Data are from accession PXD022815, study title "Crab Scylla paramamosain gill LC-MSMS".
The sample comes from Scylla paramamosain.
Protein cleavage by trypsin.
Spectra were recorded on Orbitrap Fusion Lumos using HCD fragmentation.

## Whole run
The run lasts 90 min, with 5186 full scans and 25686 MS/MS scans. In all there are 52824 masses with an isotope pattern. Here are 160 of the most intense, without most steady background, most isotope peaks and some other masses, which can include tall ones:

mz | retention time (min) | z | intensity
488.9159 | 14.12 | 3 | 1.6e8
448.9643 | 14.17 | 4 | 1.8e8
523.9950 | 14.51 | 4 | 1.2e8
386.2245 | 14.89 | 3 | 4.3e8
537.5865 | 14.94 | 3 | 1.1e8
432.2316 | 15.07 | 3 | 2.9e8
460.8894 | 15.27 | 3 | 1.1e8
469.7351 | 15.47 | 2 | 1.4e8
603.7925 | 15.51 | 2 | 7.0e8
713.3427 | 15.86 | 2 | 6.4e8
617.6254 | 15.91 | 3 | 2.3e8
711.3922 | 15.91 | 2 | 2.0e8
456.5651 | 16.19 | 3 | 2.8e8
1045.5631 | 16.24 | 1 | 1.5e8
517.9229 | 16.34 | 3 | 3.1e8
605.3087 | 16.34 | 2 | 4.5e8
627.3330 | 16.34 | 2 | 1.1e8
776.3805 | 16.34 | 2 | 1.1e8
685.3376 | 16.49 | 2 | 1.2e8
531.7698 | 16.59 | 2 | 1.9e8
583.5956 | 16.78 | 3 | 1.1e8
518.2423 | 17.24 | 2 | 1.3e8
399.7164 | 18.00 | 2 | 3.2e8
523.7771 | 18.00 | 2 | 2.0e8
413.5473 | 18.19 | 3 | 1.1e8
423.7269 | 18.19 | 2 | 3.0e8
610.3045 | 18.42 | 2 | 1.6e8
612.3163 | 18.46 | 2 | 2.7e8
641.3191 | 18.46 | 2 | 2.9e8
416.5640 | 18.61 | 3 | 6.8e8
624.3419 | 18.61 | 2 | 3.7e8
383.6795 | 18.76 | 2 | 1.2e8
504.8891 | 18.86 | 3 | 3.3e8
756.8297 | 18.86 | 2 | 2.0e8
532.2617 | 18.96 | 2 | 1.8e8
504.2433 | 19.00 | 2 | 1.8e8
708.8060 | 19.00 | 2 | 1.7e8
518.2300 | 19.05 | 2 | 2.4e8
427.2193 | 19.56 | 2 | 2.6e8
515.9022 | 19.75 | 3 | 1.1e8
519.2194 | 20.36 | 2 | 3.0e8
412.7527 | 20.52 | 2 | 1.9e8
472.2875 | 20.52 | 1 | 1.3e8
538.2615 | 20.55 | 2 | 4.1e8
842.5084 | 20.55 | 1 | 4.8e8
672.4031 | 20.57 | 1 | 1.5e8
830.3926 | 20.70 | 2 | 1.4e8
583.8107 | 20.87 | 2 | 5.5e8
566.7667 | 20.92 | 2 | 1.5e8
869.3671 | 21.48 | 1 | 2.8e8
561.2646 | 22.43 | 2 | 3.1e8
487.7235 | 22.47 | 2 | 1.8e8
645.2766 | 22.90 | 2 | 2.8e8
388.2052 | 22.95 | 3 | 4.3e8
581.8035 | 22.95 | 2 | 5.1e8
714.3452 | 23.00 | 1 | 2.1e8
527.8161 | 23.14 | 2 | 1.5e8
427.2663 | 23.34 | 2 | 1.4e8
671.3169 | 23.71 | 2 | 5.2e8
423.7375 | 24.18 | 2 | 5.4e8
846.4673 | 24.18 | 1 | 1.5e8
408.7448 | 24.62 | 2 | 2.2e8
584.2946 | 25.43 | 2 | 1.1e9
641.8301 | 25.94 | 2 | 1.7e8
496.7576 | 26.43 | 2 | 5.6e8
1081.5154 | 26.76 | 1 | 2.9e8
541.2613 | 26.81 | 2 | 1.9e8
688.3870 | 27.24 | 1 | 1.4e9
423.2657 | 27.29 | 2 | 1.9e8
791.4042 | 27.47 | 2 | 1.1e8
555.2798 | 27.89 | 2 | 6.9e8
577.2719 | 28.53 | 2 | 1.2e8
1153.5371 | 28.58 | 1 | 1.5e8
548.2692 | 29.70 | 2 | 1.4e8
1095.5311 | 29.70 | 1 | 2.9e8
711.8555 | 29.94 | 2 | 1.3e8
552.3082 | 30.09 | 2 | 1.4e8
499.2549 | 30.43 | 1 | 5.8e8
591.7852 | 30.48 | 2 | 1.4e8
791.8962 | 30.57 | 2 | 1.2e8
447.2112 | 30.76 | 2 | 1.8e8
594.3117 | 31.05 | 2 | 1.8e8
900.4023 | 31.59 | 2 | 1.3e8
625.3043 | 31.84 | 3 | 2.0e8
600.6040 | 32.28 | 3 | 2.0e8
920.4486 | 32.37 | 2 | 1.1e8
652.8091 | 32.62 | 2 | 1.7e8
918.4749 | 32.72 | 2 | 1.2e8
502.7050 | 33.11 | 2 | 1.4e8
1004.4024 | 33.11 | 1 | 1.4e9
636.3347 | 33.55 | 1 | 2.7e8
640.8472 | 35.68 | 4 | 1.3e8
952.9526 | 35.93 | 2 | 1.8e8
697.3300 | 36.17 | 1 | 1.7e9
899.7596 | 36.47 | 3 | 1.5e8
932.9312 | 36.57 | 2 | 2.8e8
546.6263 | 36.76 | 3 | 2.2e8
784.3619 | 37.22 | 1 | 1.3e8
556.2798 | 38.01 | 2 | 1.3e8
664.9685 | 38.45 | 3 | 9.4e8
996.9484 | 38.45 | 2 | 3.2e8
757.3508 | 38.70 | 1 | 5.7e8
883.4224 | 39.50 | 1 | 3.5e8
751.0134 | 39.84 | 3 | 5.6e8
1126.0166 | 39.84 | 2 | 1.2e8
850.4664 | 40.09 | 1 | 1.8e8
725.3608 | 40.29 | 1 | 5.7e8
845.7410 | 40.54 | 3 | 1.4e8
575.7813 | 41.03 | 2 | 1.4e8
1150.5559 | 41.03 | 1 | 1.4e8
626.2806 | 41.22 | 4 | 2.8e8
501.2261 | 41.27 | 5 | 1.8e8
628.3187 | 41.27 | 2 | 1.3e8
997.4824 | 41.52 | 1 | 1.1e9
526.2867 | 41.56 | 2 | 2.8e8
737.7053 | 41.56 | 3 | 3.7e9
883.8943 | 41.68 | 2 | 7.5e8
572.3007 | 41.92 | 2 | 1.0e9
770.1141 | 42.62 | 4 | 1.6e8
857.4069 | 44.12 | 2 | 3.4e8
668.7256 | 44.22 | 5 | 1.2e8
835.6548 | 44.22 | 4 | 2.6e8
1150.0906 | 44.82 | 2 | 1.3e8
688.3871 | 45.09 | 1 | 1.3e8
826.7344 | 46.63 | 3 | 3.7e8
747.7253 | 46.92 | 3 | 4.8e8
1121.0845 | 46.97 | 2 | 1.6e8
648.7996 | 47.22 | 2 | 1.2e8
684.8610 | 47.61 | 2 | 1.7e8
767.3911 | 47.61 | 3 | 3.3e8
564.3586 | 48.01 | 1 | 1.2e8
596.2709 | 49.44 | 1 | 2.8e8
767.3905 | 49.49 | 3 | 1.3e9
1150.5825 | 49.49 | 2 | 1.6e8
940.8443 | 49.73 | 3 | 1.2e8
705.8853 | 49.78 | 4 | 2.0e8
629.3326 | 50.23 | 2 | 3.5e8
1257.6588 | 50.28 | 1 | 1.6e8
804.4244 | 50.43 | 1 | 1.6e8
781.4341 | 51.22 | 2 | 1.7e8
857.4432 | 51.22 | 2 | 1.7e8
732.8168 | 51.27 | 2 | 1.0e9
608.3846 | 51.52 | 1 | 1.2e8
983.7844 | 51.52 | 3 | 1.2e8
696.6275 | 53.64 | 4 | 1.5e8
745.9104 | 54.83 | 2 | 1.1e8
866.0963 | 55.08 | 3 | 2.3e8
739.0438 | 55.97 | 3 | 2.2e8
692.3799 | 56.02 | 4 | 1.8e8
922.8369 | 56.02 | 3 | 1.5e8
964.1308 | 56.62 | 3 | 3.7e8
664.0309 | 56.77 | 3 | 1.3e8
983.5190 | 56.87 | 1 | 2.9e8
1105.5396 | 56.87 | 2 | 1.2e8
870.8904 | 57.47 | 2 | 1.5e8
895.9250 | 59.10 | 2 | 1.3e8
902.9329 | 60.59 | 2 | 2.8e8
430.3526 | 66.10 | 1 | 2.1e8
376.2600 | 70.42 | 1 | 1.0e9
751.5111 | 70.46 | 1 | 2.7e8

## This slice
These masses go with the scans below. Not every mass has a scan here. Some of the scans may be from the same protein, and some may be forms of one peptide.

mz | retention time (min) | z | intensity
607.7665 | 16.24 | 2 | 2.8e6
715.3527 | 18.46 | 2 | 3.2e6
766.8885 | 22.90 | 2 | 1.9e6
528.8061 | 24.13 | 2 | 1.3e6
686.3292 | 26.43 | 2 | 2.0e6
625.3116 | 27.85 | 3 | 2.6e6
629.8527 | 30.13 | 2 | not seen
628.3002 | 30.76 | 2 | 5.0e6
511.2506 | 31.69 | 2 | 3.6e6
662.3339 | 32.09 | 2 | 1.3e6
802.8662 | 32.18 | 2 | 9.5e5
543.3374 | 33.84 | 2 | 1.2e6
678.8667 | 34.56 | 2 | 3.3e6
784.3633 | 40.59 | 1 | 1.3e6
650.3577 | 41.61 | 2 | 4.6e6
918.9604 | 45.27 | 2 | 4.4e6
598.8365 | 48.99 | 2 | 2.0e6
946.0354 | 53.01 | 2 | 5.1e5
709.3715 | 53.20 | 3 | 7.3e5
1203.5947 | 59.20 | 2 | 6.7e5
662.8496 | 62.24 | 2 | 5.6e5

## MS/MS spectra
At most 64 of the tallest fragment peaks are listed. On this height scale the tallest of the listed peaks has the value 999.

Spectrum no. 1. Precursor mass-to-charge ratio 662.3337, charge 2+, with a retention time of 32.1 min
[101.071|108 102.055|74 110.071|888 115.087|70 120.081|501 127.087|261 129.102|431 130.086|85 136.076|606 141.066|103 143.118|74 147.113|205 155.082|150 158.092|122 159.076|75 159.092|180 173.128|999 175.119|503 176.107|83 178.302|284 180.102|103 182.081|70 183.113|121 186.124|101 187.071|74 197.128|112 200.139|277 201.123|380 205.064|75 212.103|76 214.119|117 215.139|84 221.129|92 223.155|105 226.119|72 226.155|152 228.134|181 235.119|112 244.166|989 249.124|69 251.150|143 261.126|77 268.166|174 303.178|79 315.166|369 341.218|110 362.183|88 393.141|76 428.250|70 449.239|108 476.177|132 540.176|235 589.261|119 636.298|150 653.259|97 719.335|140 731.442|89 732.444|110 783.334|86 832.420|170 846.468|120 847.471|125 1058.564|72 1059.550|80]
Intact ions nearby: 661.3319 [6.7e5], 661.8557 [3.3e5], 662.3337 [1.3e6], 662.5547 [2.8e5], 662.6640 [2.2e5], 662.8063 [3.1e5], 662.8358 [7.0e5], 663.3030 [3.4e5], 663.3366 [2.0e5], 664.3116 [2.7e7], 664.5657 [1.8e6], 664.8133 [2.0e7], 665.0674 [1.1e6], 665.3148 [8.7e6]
Possible sequences:
1. TVNLLM[+15.9949]GGYDPK - 0.99
Source protein: Proteasome subunit beta (O3P69_002124, A0AAW0V606)
Labelled peaks: a_2 173.13 | y_2 244.17 | imm(Y) 136.08 | y_1-H2O 129.10 | b_2 201.12 | b_3 315.17 | y_1 147.11 | y_8-CH4SO 832.42 | y_2-H2O 226.16 | y_6 636.30 | y_7-CH4SO 719.34 | b_2-H2O 183.11 | internal-NLL 341.22 | y_7 783.33 | y_1-NH3 130.09 | y_10-CH4SO 1059.55 | internal-GGYD 393.14 | b_4 428.25

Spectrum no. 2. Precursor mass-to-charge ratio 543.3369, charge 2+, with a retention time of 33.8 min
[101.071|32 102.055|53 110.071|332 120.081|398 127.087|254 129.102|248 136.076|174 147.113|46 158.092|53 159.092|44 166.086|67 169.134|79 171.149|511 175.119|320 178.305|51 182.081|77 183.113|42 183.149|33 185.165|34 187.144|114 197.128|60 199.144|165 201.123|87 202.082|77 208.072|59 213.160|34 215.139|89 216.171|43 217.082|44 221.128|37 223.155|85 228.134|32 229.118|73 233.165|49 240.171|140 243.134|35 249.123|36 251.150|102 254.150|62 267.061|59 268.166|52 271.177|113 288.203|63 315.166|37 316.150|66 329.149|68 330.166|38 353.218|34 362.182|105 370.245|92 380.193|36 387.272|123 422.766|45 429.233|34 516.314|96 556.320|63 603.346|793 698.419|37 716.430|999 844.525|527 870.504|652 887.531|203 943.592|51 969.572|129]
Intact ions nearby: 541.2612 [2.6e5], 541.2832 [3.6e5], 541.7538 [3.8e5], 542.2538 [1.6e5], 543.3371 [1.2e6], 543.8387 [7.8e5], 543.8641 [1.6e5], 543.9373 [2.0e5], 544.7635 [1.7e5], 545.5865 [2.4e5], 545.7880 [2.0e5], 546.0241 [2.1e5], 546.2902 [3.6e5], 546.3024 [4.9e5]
Possible sequences:
1. VVK[+43.0058]LSEVIR - 0.85
2. [+43.0058]-VVKLSEVIR - 0.05
Same sequence; the site is what is uncertain.
Source protein: Adenosylhomocysteinase (O3P69_002437, A0AAW0UKG0)
Labelled peaks (best match): y_6 716.43 | y_5 603.35 | y_7-NH3 870.50 | a_2 171.15 | y_1 175.12 | y_7 887.53 | b_2 199.14 | y_8-NH3 969.57 | y_3 387.27 | y_2-NH3 271.18 | y_4 516.31 | b_3 370.25 | internal-LS 201.12 | internal-EV 229.12 | internal-SEV 316.15 | y_2 288.20 | y_1-NH3 158.09 | imm(E) 102.06 | b_4-H2O++ 233.17 | internal-SE 217.08 | internal-LS-H2O 183.11 | internal-LSE 330.17 | y_6-H2O 698.42 | internal-VI 213.16 | internal-VI-CO 185.17 | internal-LSEV 429.23 | b_3-NH3 353.22

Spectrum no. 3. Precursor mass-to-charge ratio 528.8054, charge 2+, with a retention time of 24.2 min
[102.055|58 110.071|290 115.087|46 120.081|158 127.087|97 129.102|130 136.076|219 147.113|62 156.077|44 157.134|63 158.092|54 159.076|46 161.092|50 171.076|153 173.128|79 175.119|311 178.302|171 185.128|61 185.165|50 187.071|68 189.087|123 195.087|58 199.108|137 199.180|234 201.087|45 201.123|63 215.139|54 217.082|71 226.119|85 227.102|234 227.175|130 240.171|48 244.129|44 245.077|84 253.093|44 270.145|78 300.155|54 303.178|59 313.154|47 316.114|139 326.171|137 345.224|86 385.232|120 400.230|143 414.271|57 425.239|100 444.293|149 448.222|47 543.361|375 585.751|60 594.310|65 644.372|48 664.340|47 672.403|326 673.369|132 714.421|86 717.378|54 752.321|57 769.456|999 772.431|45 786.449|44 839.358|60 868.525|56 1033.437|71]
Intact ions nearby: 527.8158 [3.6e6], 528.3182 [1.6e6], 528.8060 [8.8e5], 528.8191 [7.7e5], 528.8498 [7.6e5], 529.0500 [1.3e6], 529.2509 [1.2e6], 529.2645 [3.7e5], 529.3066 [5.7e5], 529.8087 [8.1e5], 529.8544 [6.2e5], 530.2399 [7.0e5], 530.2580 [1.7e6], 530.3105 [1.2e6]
Possible sequences:
1. STVPEVVVAR - 0.99
Source protein: Purine nucleoside phosphorylase (O3P69_009909, A0AAW0SMN3)
Labelled peaks: y_7 769.46 | y_5 543.36 | y_6 672.40 | y_1 175.12 | b_2-H2O 171.08 | y_4 444.29 | internal-VPE 326.17 | b_2 189.09 | y_7++ 385.23 | internal-VPEV 425.24 | y_3 345.22 | b_3-H2O 270.15 | imm(E) 102.06 | y_8 868.53 | y_1-NH3 158.09 | a_2 161.09

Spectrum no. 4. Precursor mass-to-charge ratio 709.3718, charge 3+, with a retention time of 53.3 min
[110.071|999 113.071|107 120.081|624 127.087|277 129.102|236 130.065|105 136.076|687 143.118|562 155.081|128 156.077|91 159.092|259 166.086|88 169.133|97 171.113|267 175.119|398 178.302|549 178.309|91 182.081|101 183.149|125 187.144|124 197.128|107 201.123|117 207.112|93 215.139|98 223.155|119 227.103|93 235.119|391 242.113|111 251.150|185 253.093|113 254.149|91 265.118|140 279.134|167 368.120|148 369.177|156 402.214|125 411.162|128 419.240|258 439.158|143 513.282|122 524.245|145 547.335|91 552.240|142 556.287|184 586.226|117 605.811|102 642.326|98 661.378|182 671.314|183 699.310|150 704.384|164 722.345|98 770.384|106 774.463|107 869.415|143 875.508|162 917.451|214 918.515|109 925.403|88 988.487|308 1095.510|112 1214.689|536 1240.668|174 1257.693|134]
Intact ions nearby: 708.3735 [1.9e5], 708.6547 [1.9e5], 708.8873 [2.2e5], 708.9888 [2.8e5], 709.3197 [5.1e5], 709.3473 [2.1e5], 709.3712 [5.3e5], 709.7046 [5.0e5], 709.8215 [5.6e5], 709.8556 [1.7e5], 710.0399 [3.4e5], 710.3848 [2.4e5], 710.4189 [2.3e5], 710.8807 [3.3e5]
Possible sequences: unknown

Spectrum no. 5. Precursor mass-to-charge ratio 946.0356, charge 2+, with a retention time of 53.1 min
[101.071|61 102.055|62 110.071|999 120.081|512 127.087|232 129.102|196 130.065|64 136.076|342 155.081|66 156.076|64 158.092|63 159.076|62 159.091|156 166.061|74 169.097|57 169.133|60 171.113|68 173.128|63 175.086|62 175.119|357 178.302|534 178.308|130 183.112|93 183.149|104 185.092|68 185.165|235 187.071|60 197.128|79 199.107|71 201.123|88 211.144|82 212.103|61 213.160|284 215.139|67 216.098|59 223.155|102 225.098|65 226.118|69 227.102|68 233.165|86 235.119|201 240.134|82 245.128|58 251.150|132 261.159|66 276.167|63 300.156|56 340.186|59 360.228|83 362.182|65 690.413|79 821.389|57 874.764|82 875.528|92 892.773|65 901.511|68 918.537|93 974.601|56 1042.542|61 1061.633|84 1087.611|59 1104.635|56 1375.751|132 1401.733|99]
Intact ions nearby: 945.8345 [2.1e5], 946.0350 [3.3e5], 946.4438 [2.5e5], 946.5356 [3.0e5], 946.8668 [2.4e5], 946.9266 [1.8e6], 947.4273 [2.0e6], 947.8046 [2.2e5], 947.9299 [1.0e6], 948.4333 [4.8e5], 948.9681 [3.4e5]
Possible sequences: no reliable match

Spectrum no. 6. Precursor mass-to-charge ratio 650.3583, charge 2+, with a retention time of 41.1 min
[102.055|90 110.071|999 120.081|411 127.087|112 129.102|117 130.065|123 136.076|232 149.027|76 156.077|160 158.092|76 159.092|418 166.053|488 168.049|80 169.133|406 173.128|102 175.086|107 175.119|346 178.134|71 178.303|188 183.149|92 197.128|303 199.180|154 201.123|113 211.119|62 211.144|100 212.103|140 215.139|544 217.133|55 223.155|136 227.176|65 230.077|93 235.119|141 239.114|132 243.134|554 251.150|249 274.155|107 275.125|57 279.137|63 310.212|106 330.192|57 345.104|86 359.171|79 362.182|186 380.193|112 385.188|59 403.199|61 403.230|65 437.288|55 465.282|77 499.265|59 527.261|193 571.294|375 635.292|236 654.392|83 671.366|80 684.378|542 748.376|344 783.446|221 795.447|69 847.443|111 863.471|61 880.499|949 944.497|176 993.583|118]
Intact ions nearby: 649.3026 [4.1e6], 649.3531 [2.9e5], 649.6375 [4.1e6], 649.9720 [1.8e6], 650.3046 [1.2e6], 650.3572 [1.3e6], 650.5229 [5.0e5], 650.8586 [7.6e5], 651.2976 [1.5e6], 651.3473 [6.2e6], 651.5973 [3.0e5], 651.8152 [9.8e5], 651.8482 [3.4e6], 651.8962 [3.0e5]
Possible sequences:
1. LELPVLGQM[+15.9949]QR - 0.99
Source protein: Nucleoside phosphorylase domain-containing protein (O3P69_014619, A0AAW0TY48)
Labelled peaks: y_8-CH4SO 880.50 | b_2 243.13 | a_2 215.14 | y_6-CH4SO 684.38 | y_5-CH4SO 571.29 | y_1 175.12 | y_6 748.38 | y_5 635.29 | y_7-CH4SO 783.45 | y_8 944.50 | y_9-CH4SO 993.58 | y_7 847.44 | imm(E) 102.06 | y_1-NH3 158.09

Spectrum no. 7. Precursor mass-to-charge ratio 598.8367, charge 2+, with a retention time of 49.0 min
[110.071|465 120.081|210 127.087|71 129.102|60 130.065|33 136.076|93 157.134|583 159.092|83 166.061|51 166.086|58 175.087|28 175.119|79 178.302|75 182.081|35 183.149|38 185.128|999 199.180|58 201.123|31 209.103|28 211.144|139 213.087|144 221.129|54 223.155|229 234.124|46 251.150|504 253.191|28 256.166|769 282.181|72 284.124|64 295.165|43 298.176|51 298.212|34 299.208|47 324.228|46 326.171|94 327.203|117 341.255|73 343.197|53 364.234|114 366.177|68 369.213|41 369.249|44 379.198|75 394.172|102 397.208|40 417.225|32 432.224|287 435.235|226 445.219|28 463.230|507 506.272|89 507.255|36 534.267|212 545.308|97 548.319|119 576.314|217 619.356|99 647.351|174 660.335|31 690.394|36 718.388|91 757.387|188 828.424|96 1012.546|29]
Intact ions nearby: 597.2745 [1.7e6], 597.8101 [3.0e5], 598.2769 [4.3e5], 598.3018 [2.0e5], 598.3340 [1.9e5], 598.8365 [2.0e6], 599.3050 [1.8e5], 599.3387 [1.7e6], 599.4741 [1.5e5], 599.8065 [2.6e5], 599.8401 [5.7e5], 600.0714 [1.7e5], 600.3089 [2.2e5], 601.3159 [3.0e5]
Possible sequences:
1. LAALAPDIHIY - 0.99
Source protein: Uncharacterized protein (O3P69_013675, A0AAW0SPC9)
Labelled peaks: b_2 185.13 | b_3 256.17 | a_2 157.13 | internal-PDIH 463.23 | internal-IH 251.15 | imm(H) 110.07 | y_3 432.22 | internal-IH-CO 223.16 | internal-PDIHI 576.31 | y_6 757.39 | internal-PD 213.09 | internal-AALA 327.20 | internal-IHI 364.23 | y_4 545.31 | y_7 828.42 | internal-PDI 326.17 | imm(Y) 136.08 | y_6++ 379.20 | a_4 341.26 | internal-LAP 282.18 | internal-DIH 366.18 | internal-APD 284.12 | b_4 369.25 | y_2 295.17 | internal-LAPD 397.21 | y_1 182.08 | y_5 660.34 | y_9 1012.55

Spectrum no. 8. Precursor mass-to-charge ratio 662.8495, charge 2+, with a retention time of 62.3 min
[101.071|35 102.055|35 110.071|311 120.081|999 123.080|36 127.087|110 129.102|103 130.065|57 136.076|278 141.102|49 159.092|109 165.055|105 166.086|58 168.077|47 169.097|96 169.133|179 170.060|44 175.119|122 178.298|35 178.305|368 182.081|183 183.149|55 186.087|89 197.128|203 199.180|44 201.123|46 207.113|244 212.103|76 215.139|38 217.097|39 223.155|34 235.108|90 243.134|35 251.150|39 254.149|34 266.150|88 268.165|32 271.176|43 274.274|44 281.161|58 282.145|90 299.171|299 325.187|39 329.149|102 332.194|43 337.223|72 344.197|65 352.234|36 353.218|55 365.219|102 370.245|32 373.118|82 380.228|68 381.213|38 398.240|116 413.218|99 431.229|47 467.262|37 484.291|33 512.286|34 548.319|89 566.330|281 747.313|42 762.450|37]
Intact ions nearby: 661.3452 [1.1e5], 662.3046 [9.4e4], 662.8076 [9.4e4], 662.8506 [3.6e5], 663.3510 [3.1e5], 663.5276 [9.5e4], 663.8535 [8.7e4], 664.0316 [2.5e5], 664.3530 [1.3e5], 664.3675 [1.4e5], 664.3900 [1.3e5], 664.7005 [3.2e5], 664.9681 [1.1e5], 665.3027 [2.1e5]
Possible sequences:
1. QGLVPAPVFSFY - 0.99
Source protein: Peptidase A1 domain-containing protein (O3P69_004967, A0AAW0UAD2)
Labelled peaks: imm(F) 120.08 | b_3 299.17 | b_6 566.33 | imm(Y) 136.08 | internal-FS-CO 207.11 | internal-VP 197.13 | y_1 182.08 | internal-VP-CO 169.13 | b_4 398.24 | y_2 329.15 | internal-VPAP 365.22 | internal-PA 169.10 | internal-FS 235.11 | b_3-NH3 282.15 | b_2 186.09 | b_6-H2O 548.32 | internal-PAP 266.15 | b_4-H2O 380.23 | internal-PVF 344.20 | b_3-H2O 281.16 | internal-PA-CO 141.10 | internal-PVFS 431.23 | b_2-H2O 168.08 | a_3 271.18 | internal-FS-H2O 217.10 | b_4-NH3 381.21 | b_8 762.45 | a_1 101.07 | internal-PAPVF 512.29 | internal-VPA 268.17 | a_4 370.25

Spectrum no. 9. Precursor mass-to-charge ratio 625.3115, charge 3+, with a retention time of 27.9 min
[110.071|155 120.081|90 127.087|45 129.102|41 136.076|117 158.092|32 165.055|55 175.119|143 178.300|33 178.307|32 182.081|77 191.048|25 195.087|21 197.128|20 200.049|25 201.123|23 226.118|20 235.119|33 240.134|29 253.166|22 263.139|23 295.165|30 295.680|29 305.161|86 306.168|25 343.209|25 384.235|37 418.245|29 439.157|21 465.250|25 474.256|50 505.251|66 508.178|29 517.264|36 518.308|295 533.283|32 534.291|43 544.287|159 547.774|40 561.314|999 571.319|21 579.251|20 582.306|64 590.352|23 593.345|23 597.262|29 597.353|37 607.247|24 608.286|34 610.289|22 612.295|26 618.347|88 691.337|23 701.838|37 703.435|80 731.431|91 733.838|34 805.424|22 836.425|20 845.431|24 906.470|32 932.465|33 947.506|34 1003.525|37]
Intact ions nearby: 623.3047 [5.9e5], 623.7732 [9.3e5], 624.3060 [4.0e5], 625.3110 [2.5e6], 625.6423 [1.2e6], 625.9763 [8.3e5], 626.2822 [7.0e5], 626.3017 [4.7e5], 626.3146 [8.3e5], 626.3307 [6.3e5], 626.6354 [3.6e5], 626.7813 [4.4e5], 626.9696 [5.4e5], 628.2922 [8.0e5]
Possible sequences:
1. LRNPHISEM[+15.9949]EQDILY - 0.90
Source protein: Nucleoside phosphorylase domain-containing protein (O3P69_014619, A0AAW0TY48)
Labelled peaks: imm(H) 110.07 | imm(Y) 136.08 | b_6 731.43 | b_5 618.35 | a_6 703.44 | y_1 182.08 | b_8++ 474.26 | b_2-NH3++ 127.09 | b_9++ 547.77 | b_3 384.24 | b_8 947.51 | b_12++ 733.84 | y_2 295.17 | b_10++ 612.30 | b_8-H2O++ 465.25 | a_5 590.35 | b_2-NH3 253.17

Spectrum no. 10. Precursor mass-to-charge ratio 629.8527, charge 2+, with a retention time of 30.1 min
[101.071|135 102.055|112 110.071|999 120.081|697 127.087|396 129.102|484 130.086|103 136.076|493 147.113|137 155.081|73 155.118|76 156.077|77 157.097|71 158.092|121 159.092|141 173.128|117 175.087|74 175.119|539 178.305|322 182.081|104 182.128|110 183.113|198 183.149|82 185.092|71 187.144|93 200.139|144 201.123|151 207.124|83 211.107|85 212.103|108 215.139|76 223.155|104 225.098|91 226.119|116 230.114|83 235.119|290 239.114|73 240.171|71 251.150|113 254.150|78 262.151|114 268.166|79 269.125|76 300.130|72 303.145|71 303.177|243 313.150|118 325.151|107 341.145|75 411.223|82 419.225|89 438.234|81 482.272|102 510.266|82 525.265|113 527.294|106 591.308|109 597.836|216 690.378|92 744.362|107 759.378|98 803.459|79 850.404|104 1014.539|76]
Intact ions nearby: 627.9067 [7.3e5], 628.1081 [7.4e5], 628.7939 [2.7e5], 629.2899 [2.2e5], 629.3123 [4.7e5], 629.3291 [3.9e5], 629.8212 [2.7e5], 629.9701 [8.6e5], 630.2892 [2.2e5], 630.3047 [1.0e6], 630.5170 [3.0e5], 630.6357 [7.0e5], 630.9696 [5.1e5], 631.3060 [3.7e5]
Possible sequences:
1. QVDILVTATGNK - 0.90
Source protein: Adenosylhomocysteinase (O3P69_002437, A0AAW0UKG0)
Labelled peaks: y_1-H2O 129.10 | a_2 200.14 | y_1 147.11 | a_1 101.07 | y_6 591.31 | b_3-H2O 325.15 | y_1-NH3 130.09 | y_7 690.38 | y_4 419.23 | b_2-NH3 211.11 | b_4-H2O 438.23 | y_8 803.46 | y_10-NH3 1014.54

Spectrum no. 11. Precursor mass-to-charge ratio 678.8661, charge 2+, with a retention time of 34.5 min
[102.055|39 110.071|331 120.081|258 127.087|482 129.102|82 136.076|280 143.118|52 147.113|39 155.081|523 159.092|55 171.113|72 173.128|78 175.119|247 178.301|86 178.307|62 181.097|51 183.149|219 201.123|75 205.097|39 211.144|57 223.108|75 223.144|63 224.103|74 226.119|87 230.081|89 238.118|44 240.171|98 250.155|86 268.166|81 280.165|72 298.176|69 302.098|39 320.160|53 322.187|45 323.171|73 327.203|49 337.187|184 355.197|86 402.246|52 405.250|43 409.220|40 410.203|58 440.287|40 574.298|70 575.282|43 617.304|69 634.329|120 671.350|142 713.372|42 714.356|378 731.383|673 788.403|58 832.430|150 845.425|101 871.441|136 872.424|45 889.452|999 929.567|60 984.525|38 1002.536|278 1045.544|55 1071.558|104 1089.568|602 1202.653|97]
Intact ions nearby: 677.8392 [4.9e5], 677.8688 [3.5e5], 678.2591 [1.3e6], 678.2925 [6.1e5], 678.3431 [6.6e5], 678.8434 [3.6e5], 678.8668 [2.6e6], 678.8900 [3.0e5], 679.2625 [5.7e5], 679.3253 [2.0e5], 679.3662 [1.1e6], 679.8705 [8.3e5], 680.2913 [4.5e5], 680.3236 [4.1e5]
Possible sequences:
1. GPISIGTPPQSFR - 0.99
Source protein: Peptidase A1 domain-containing protein (O3P69_004967, A0AAW0UAD2)
Labelled peaks: y_8 889.45 | y_6 731.38 | y_10 1089.57 | b_2 155.08 | a_2 127.09 | y_6-NH3 714.36 | y_9 1002.54 | imm(F) 120.08 | y_1 175.12 | internal-PI-CO 183.15 | b_4-H2O 337.19 | y_7 832.43 | y_8-H2O 871.44 | y_5 634.33 | y_10-H2O 1071.56 | a_3 240.17 | y_11 1202.65 | internal-PQ 226.12 | b_4 355.20 | b_3-H2O 250.16 | b_3 268.17 | internal-IS-CO 173.13 | internal-IS 201.12 | internal-PPQ 323.17 | internal-PIS-H2O 280.17 | internal-IG 171.11 | internal-PIS 298.18 | y_5-NH3 617.30 | internal-PPQS 410.20 | internal-PI 211.14 | internal-IG-CO 143.12 | a_4 327.20 | y_2 322.19 | y_8-NH3 872.42 | y_6-H2O 713.37 | y_3 409.22 | y_9-H2O 984.53

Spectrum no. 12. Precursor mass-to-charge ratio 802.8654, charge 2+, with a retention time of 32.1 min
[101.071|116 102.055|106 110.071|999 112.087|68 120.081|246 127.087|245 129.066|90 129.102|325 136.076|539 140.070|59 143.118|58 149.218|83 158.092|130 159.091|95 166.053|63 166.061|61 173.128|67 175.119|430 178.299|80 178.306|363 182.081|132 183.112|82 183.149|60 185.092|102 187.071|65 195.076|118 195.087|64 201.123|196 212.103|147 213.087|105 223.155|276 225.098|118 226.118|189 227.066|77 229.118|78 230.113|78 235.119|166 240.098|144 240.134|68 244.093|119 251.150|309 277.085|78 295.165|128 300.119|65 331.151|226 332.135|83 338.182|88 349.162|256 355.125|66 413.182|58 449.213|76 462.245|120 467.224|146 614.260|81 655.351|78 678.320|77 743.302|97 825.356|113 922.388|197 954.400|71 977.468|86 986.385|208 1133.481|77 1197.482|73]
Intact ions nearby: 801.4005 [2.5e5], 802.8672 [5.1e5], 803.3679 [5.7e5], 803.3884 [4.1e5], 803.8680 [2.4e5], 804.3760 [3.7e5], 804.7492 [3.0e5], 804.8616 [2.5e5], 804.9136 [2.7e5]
Against scan 9, this peptide measures about 269.20 Da lighter. The peaks in common include that scan's y_1 and y_2. Shifted by that mass, divided by the ion's charge: scan 9's b_6 to 462.25 (b_4 here), b_8 to 678.32 (b_6 here), b_9++ to 413.18 (b_7++ here).
Possible sequences:
1. NPHISEM[+15.9949]EQDILY - 0.99
Source protein: Nucleoside phosphorylase domain-containing protein (O3P69_014619, A0AAW0TY48)
Labelled peaks: imm(H) 110.07 | imm(Y) 136.08 | b_3 349.16 | b_3-H2O 331.15 | b_2 212.10 | internal-HISE 467.22 | y_1 182.08 | y_2 295.17 | b_4 462.25 | b_2-NH3 195.08 | imm(Q) 101.07 | b_7 825.36 | imm(E) 102.06 | internal-HIS 338.18 | b_3-NH3 332.14 | b_10-CH4SO 1133.48 | b_6 678.32 | b_10 1197.48 | b_8 954.40 | b_7++ 413.18

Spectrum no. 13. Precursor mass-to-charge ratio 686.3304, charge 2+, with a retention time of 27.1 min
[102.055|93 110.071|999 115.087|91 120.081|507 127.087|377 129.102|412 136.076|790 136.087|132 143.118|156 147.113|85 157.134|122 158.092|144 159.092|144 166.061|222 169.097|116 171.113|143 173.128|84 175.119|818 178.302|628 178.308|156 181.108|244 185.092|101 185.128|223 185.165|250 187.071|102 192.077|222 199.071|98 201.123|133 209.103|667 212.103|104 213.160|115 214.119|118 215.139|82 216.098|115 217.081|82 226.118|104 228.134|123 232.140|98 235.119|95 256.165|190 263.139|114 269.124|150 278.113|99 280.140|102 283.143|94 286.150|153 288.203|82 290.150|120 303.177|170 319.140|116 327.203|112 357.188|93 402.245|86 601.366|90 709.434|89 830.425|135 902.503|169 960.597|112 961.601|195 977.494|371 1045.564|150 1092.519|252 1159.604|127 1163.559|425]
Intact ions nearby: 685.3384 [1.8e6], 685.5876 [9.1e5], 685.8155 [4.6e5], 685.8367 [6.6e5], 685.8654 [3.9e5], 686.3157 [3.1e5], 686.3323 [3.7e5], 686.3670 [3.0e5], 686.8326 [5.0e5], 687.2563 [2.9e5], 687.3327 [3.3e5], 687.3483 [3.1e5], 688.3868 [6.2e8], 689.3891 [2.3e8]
Possible sequences:
1. AHADFWNQLNR - 0.99
Source protein: Uncharacterized protein (O3P69_013675, A0AAW0SPC9)
Labelled peaks: imm(H) 110.07 | y_1 175.12 | b_2 209.10 | imm(F) 120.08 | y_9 1163.56 | y_7 977.49 | y_8 1092.52 | a_2 181.11 | y_1-NH3 158.09 | imm(W) 159.09 | y_6 830.43 | b_3 280.14 | y_3 402.25

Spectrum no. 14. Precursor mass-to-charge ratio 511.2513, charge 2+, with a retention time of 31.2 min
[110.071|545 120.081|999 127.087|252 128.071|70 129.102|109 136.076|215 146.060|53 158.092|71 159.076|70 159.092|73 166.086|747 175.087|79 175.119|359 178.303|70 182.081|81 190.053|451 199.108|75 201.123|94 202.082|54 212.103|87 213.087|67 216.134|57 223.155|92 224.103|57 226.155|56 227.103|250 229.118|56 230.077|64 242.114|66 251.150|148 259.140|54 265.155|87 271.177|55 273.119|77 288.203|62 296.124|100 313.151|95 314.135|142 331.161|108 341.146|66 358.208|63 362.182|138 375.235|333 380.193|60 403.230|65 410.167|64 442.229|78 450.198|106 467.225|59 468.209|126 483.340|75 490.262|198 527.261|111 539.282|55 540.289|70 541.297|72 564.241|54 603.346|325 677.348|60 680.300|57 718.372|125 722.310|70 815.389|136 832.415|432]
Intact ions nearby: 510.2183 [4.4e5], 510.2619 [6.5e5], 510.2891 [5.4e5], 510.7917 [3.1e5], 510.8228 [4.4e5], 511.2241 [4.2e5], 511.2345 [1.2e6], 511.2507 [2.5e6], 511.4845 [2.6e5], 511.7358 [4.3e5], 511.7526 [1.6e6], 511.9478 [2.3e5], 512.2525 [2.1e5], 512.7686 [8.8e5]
Possible sequences:
1. LDINDEFR - 0.60
Source protein: EH domain-containing protein 1 (O3P69_007540, A0AAW0UX64), if the peptide is right
Labelled peaks: imm(F) 120.08 | y_1 175.12 | a_2 201.12 | y_1-NH3 158.09 | y_5 680.30 | b_2 229.12

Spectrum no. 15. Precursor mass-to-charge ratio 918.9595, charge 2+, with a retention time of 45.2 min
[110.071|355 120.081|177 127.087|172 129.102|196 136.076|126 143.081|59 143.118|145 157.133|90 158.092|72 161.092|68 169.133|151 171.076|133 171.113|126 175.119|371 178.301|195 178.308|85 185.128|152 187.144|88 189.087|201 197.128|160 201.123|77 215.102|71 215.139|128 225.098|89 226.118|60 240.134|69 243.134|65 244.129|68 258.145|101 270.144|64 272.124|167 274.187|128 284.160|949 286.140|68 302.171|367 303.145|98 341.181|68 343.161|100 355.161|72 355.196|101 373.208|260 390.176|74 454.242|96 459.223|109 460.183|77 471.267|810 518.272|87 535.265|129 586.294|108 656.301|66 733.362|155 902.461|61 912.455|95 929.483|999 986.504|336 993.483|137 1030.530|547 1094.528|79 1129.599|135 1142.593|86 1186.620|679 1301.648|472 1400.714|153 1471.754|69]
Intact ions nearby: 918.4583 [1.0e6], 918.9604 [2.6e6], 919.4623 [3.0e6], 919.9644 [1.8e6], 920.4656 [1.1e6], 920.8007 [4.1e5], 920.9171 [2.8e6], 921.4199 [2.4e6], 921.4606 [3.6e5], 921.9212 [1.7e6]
Possible sequences:
1. STIAVDGVTPVFDNM[+15.9949]VR - 0.99
Source protein: Peptidase A1 domain-containing protein (O3P69_004967, A0AAW0UAD2)
Labelled peaks: y_8-CH4SO 929.48 | b_3-H2O 284.16 | y_4-CH4SO 471.27 | y_11-CH4SO 1186.62 | y_9-CH4SO 1030.53 | y_12-CH4SO 1301.65 | y_1 175.12 | b_3 302.17 | b_4 373.21 | b_2 189.09 | imm(F) 120.08 | internal-VDG 272.12 | y_6-CH4SO 733.36 | y_13-CH4SO 1400.71 | y_8 993.48 | y_10-CH4SO 1129.60 | b_2-H2O 171.08 | y_4 535.27 | y_2 274.19 | internal-PVFD 459.22 | y_5-CH4SO 586.29 | internal-GVT 258.15 | b_4-H2O 355.20 | internal-AVDG 343.16 | y_9 1094.53 | y_1-NH3 158.09 | internal-GVT-H2O 240.13 | y_14-CH4SO 1471.75 | internal-AVD 286.14 | a_2 161.09

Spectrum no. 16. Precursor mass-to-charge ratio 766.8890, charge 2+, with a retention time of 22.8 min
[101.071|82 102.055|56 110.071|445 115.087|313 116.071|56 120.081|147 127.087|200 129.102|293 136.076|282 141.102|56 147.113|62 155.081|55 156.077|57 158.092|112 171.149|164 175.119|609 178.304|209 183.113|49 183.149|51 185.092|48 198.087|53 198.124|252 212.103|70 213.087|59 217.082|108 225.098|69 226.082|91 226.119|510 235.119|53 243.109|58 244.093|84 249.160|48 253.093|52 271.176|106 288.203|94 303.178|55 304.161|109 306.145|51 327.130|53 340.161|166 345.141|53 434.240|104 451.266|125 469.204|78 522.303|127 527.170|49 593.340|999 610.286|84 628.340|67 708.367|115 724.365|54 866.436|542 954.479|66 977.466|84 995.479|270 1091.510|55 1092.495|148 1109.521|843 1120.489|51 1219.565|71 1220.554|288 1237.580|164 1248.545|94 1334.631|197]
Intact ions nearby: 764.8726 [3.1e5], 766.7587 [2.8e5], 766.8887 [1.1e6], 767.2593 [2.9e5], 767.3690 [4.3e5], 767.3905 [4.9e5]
Possible sequences:
1. VVPQNETGDAAYLR - 0.99
Source protein: 3-beta hydroxysteroid dehydrogenase/isomerase domain-containing protein (O3P69_000563, A0AAW0UWJ0)
Labelled peaks: y_5 593.34 | y_10 1109.52 | y_1 175.12 | y_8 866.44 | internal-PQ 226.12 | y_11-NH3 1220.55 | imm(Y) 136.08 | y_9 995.48 | internal-PQ-CO 198.12 | y_12 1334.63 | internal-PQN 340.16 | y_11 1237.58 | a_2 171.15 | y_10-NH3 1092.50 | y_4 522.30 | y_3 451.27 | y_6 708.37 | y_1-NH3 158.09 | y_2-NH3 271.18 | y_3-NH3 434.24 | y_2 288.20 | internal-NE-H2O 226.08 | y_9-H2O 977.47 | internal-NE 244.09 | y_11-H2O++ 610.29 | imm(Q) 101.07 | internal-PQNE 469.20 | y_11-H2O 1219.57 | internal-QN 243.11 | imm(E) 102.06 | y_10-H2O 1091.51 | internal-NET 345.14 | internal-NET-H2O 327.13 | internal-AAY 306.15

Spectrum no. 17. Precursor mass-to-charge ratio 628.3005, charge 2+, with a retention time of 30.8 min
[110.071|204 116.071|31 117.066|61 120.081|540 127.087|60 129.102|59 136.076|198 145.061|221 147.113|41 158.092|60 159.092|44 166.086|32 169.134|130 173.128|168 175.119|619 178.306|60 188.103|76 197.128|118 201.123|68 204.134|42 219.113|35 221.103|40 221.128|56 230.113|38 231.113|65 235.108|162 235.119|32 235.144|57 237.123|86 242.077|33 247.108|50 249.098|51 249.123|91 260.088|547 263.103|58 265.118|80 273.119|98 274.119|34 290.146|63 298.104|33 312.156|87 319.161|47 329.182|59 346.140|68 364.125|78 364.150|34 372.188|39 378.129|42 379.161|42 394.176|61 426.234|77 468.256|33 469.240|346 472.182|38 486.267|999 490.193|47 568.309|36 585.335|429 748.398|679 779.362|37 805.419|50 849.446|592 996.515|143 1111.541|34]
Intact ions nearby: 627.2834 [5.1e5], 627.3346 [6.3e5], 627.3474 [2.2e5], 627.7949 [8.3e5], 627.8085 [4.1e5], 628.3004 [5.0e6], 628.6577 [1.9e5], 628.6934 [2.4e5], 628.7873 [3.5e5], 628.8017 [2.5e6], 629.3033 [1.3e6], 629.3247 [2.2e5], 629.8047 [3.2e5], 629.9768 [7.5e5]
Possible sequences:
1. SGDFTYVPVDR - 0.99
Source protein: Peptidase A1 domain-containing protein (O3P69_004967, A0AAW0UAD2)
Labelled peaks: y_4 486.27 | y_6 748.40 | y_1 175.12 | y_7 849.45 | b_3 260.09 | imm(F) 120.08 | y_5 585.34 | y_4-NH3 469.24 | b_2 145.06 | imm(Y) 136.08 | internal-DF-CO 235.11 | y_8 996.52 | internal-VP-CO 169.13 | internal-VP 197.13 | y_2-NH3 273.12 | internal-FT 249.12 | internal-PVD 312.16 | internal-TY-CO 237.12 | internal-TY 265.12 | internal-DFT-H2O 346.14 | internal-FT-H2O 231.11 | y_2 290.15 | a_2 117.07 | y_1-NH3 158.09 | internal-DF 263.10 | internal-FT-CO 221.13 | internal-TY-H2O 247.11 | b_5-H2O 490.19 | y_3-NH3 372.19 | y_5-NH3 568.31 | internal-DFT 364.15 | y_9 1111.54 | b_3-H2O 242.08 | y_4-H2O 468.26

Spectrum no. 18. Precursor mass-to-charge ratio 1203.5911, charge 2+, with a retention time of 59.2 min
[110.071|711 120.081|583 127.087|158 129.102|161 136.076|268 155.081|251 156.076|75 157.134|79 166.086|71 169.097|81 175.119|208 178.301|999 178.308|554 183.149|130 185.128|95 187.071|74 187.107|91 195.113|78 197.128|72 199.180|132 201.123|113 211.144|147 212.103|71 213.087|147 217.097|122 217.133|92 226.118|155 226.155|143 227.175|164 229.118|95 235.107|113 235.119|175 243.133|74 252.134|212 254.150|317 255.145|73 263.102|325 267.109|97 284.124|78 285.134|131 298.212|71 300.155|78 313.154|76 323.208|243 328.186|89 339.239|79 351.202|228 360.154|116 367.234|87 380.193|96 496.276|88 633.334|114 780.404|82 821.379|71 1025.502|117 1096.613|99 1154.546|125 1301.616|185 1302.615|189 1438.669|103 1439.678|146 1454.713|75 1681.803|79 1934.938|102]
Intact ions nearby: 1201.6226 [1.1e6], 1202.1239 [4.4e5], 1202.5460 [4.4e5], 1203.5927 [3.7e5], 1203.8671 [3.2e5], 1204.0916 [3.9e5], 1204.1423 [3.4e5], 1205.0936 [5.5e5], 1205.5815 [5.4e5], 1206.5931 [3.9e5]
Possible sequences: no reliable match

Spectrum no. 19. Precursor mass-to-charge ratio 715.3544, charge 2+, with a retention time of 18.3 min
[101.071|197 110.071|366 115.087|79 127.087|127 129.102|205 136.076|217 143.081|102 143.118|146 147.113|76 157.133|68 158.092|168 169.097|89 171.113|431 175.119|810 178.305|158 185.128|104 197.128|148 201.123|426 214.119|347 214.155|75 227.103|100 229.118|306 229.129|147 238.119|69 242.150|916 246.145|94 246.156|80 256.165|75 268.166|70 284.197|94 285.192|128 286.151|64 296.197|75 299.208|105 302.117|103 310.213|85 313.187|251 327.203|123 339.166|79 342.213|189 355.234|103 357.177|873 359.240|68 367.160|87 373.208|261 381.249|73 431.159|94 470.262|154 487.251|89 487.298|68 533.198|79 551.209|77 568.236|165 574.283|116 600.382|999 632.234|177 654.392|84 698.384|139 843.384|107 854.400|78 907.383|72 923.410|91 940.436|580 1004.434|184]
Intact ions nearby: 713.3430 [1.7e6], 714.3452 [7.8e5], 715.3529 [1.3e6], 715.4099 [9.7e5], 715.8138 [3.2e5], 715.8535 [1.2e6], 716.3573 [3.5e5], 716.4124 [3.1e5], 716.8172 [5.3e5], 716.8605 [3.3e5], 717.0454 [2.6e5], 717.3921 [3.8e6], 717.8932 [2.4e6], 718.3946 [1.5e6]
Possible sequences:
1. VAAALPGM[+15.9949]ESNPEK - 0.99
Source protein: Rab6 (O3P69_007569, A0AAW0UXT0)
Labelled peaks: b_3 242.15 | y_9-CH4SO 940.44 | b_2 171.11 | internal-AAA 214.12 | y_3 373.21 | b_4 313.19 | y_1-H2O 129.10 | y_9 1004.43 | internal-PGM[+15.9949]ESN 632.23 | a_2 143.12 | a_4 285.19 | internal-AAAL 327.20 | y_5 574.28 | y_8-CH4SO 843.38 | internal-PGM[+15.9949] 302.12 | internal-PGM[+15.9949]E 431.16 | y_4 487.25 | y_1 147.11 | a_3 214.16 | internal-AAL 256.17 | y_8 907.38 | internal-LPG 268.17

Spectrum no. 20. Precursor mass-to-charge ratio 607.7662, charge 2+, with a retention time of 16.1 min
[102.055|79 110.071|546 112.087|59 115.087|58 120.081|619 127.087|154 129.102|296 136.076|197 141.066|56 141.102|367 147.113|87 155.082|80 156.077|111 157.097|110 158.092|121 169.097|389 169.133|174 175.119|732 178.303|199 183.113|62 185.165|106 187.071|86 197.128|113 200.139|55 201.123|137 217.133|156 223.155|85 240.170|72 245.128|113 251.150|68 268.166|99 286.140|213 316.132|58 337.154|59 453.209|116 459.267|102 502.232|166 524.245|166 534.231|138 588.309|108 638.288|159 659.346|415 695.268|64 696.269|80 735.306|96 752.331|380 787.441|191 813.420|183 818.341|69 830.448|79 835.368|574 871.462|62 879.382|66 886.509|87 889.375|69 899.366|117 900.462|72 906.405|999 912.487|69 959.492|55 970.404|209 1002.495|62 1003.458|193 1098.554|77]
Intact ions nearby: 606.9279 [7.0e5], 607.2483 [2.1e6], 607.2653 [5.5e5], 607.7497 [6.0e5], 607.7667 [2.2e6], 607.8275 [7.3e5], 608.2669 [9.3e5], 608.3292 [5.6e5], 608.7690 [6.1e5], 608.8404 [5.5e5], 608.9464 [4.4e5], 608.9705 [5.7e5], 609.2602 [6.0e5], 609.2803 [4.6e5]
Possible sequences:
1. FPAM[+15.9949]NNAYDR - 0.99
Source protein: Purine nucleoside phosphorylase (O3P69_009909, A0AAW0SMN3)
Labelled peaks: y_8-CH4SO 906.41 | y_1 175.12 | imm(F) 120.08 | y_7-CH4SO 835.37 | y_6 752.33 | y_8 970.40 | imm(Y) 136.08 | y_9-CH4SO 1003.46 | y_4 524.25 | y_9-CH4SO++ 502.23 | y_5 638.29 | a_2 217.13 | y_9++ 534.23 | y_1-NH3 158.09 | y_7 899.37 | y_3 453.21 | b_2 245.13 | y_6-NH3 735.31 | imm(R-NH3) 112.09 | internal-PAM[+15.9949] 316.13

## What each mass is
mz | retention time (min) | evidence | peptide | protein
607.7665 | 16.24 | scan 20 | FPAM[+15.9949]NNAYDR | Purine nucleoside phosphorylase (A0AAW0SMN3)
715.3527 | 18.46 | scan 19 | VAAALPGM[+15.9949]ESNPEK | Rab6 (A0AAW0UXT0)
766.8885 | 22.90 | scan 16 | VVPQNETGDAAYLR | 3-beta hydroxysteroid dehydrogenase/isomerase domain-containing protein (A0AAW0UWJ0)
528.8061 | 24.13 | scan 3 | STVPEVVVAR | Purine nucleoside phosphorylase (A0AAW0SMN3)
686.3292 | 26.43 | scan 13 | AHADFWNQLNR | Uncharacterized protein (A0AAW0SPC9)
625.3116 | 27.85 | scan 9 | LRNPHISEM[+15.9949]EQDILY | Nucleoside phosphorylase domain-containing protein (A0AAW0TY48)
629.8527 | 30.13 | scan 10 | QVDILVTATGNK | Adenosylhomocysteinase (A0AAW0UKG0)
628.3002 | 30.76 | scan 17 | SGDFTYVPVDR | Peptidase A1 domain-containing protein (A0AAW0UAD2)
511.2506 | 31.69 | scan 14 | LDINDEFR (uncertain) | EH domain-containing protein 1 (A0AAW0UX64), if the peptide is right
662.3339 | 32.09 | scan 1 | TVNLLM[+15.9949]GGYDPK | Proteasome subunit beta (A0AAW0V606)
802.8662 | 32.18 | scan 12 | NPHISEM[+15.9949]EQDILY | Nucleoside phosphorylase domain-containing protein (A0AAW0TY48)
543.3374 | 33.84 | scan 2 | VVK[+43.0058]LSEVIR (site uncertain) | Adenosylhomocysteinase (A0AAW0UKG0)
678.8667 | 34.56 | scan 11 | GPISIGTPPQSFR | Peptidase A1 domain-containing protein (A0AAW0UAD2)
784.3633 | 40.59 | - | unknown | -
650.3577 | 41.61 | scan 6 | LELPVLGQM[+15.9949]QR | Nucleoside phosphorylase domain-containing protein (A0AAW0TY48)
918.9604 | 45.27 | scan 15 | STIAVDGVTPVFDNM[+15.9949]VR | Peptidase A1 domain-containing protein (A0AAW0UAD2)
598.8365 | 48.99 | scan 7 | LAALAPDIHIY | Uncharacterized protein (A0AAW0SPC9)
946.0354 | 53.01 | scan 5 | unknown | -
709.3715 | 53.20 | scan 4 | unknown | -
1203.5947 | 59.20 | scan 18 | unknown | -
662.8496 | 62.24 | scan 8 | QGLVPAPVFSFY | Peptidase A1 domain-containing protein (A0AAW0UAD2)

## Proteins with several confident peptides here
- Scans 2 and 10: 2 peptides of Adenosylhomocysteinase (O3P69_002437, A0AAW0UKG0). These scans cover residues 489-509 of its 662 residues.
- Scans 3 and 20: 2 peptides of Purine nucleoside phosphorylase (O3P69_009909, A0AAW0SMN3). These scans cover residues 236-245 and 297-306 of its 385 residues.
- Scans 6, 9 and 12: 3 peptides of Nucleoside phosphorylase domain-containing protein (O3P69_014619, A0AAW0TY48). These scans cover residues 22-36 and 169-179 of its 341 residues.
- Scans 7 and 13: 2 peptides of Uncharacterized protein (O3P69_013675, A0AAW0SPC9). These scans cover residues 43-53 and 185-195 of its 201 residues.
- Scans 8, 11, 15 and 17: 4 peptides of Peptidase A1 domain-containing protein (O3P69_004967, A0AAW0UAD2). These scans cover residues 93-105, 205-233 and 257-267 of its 412 residues.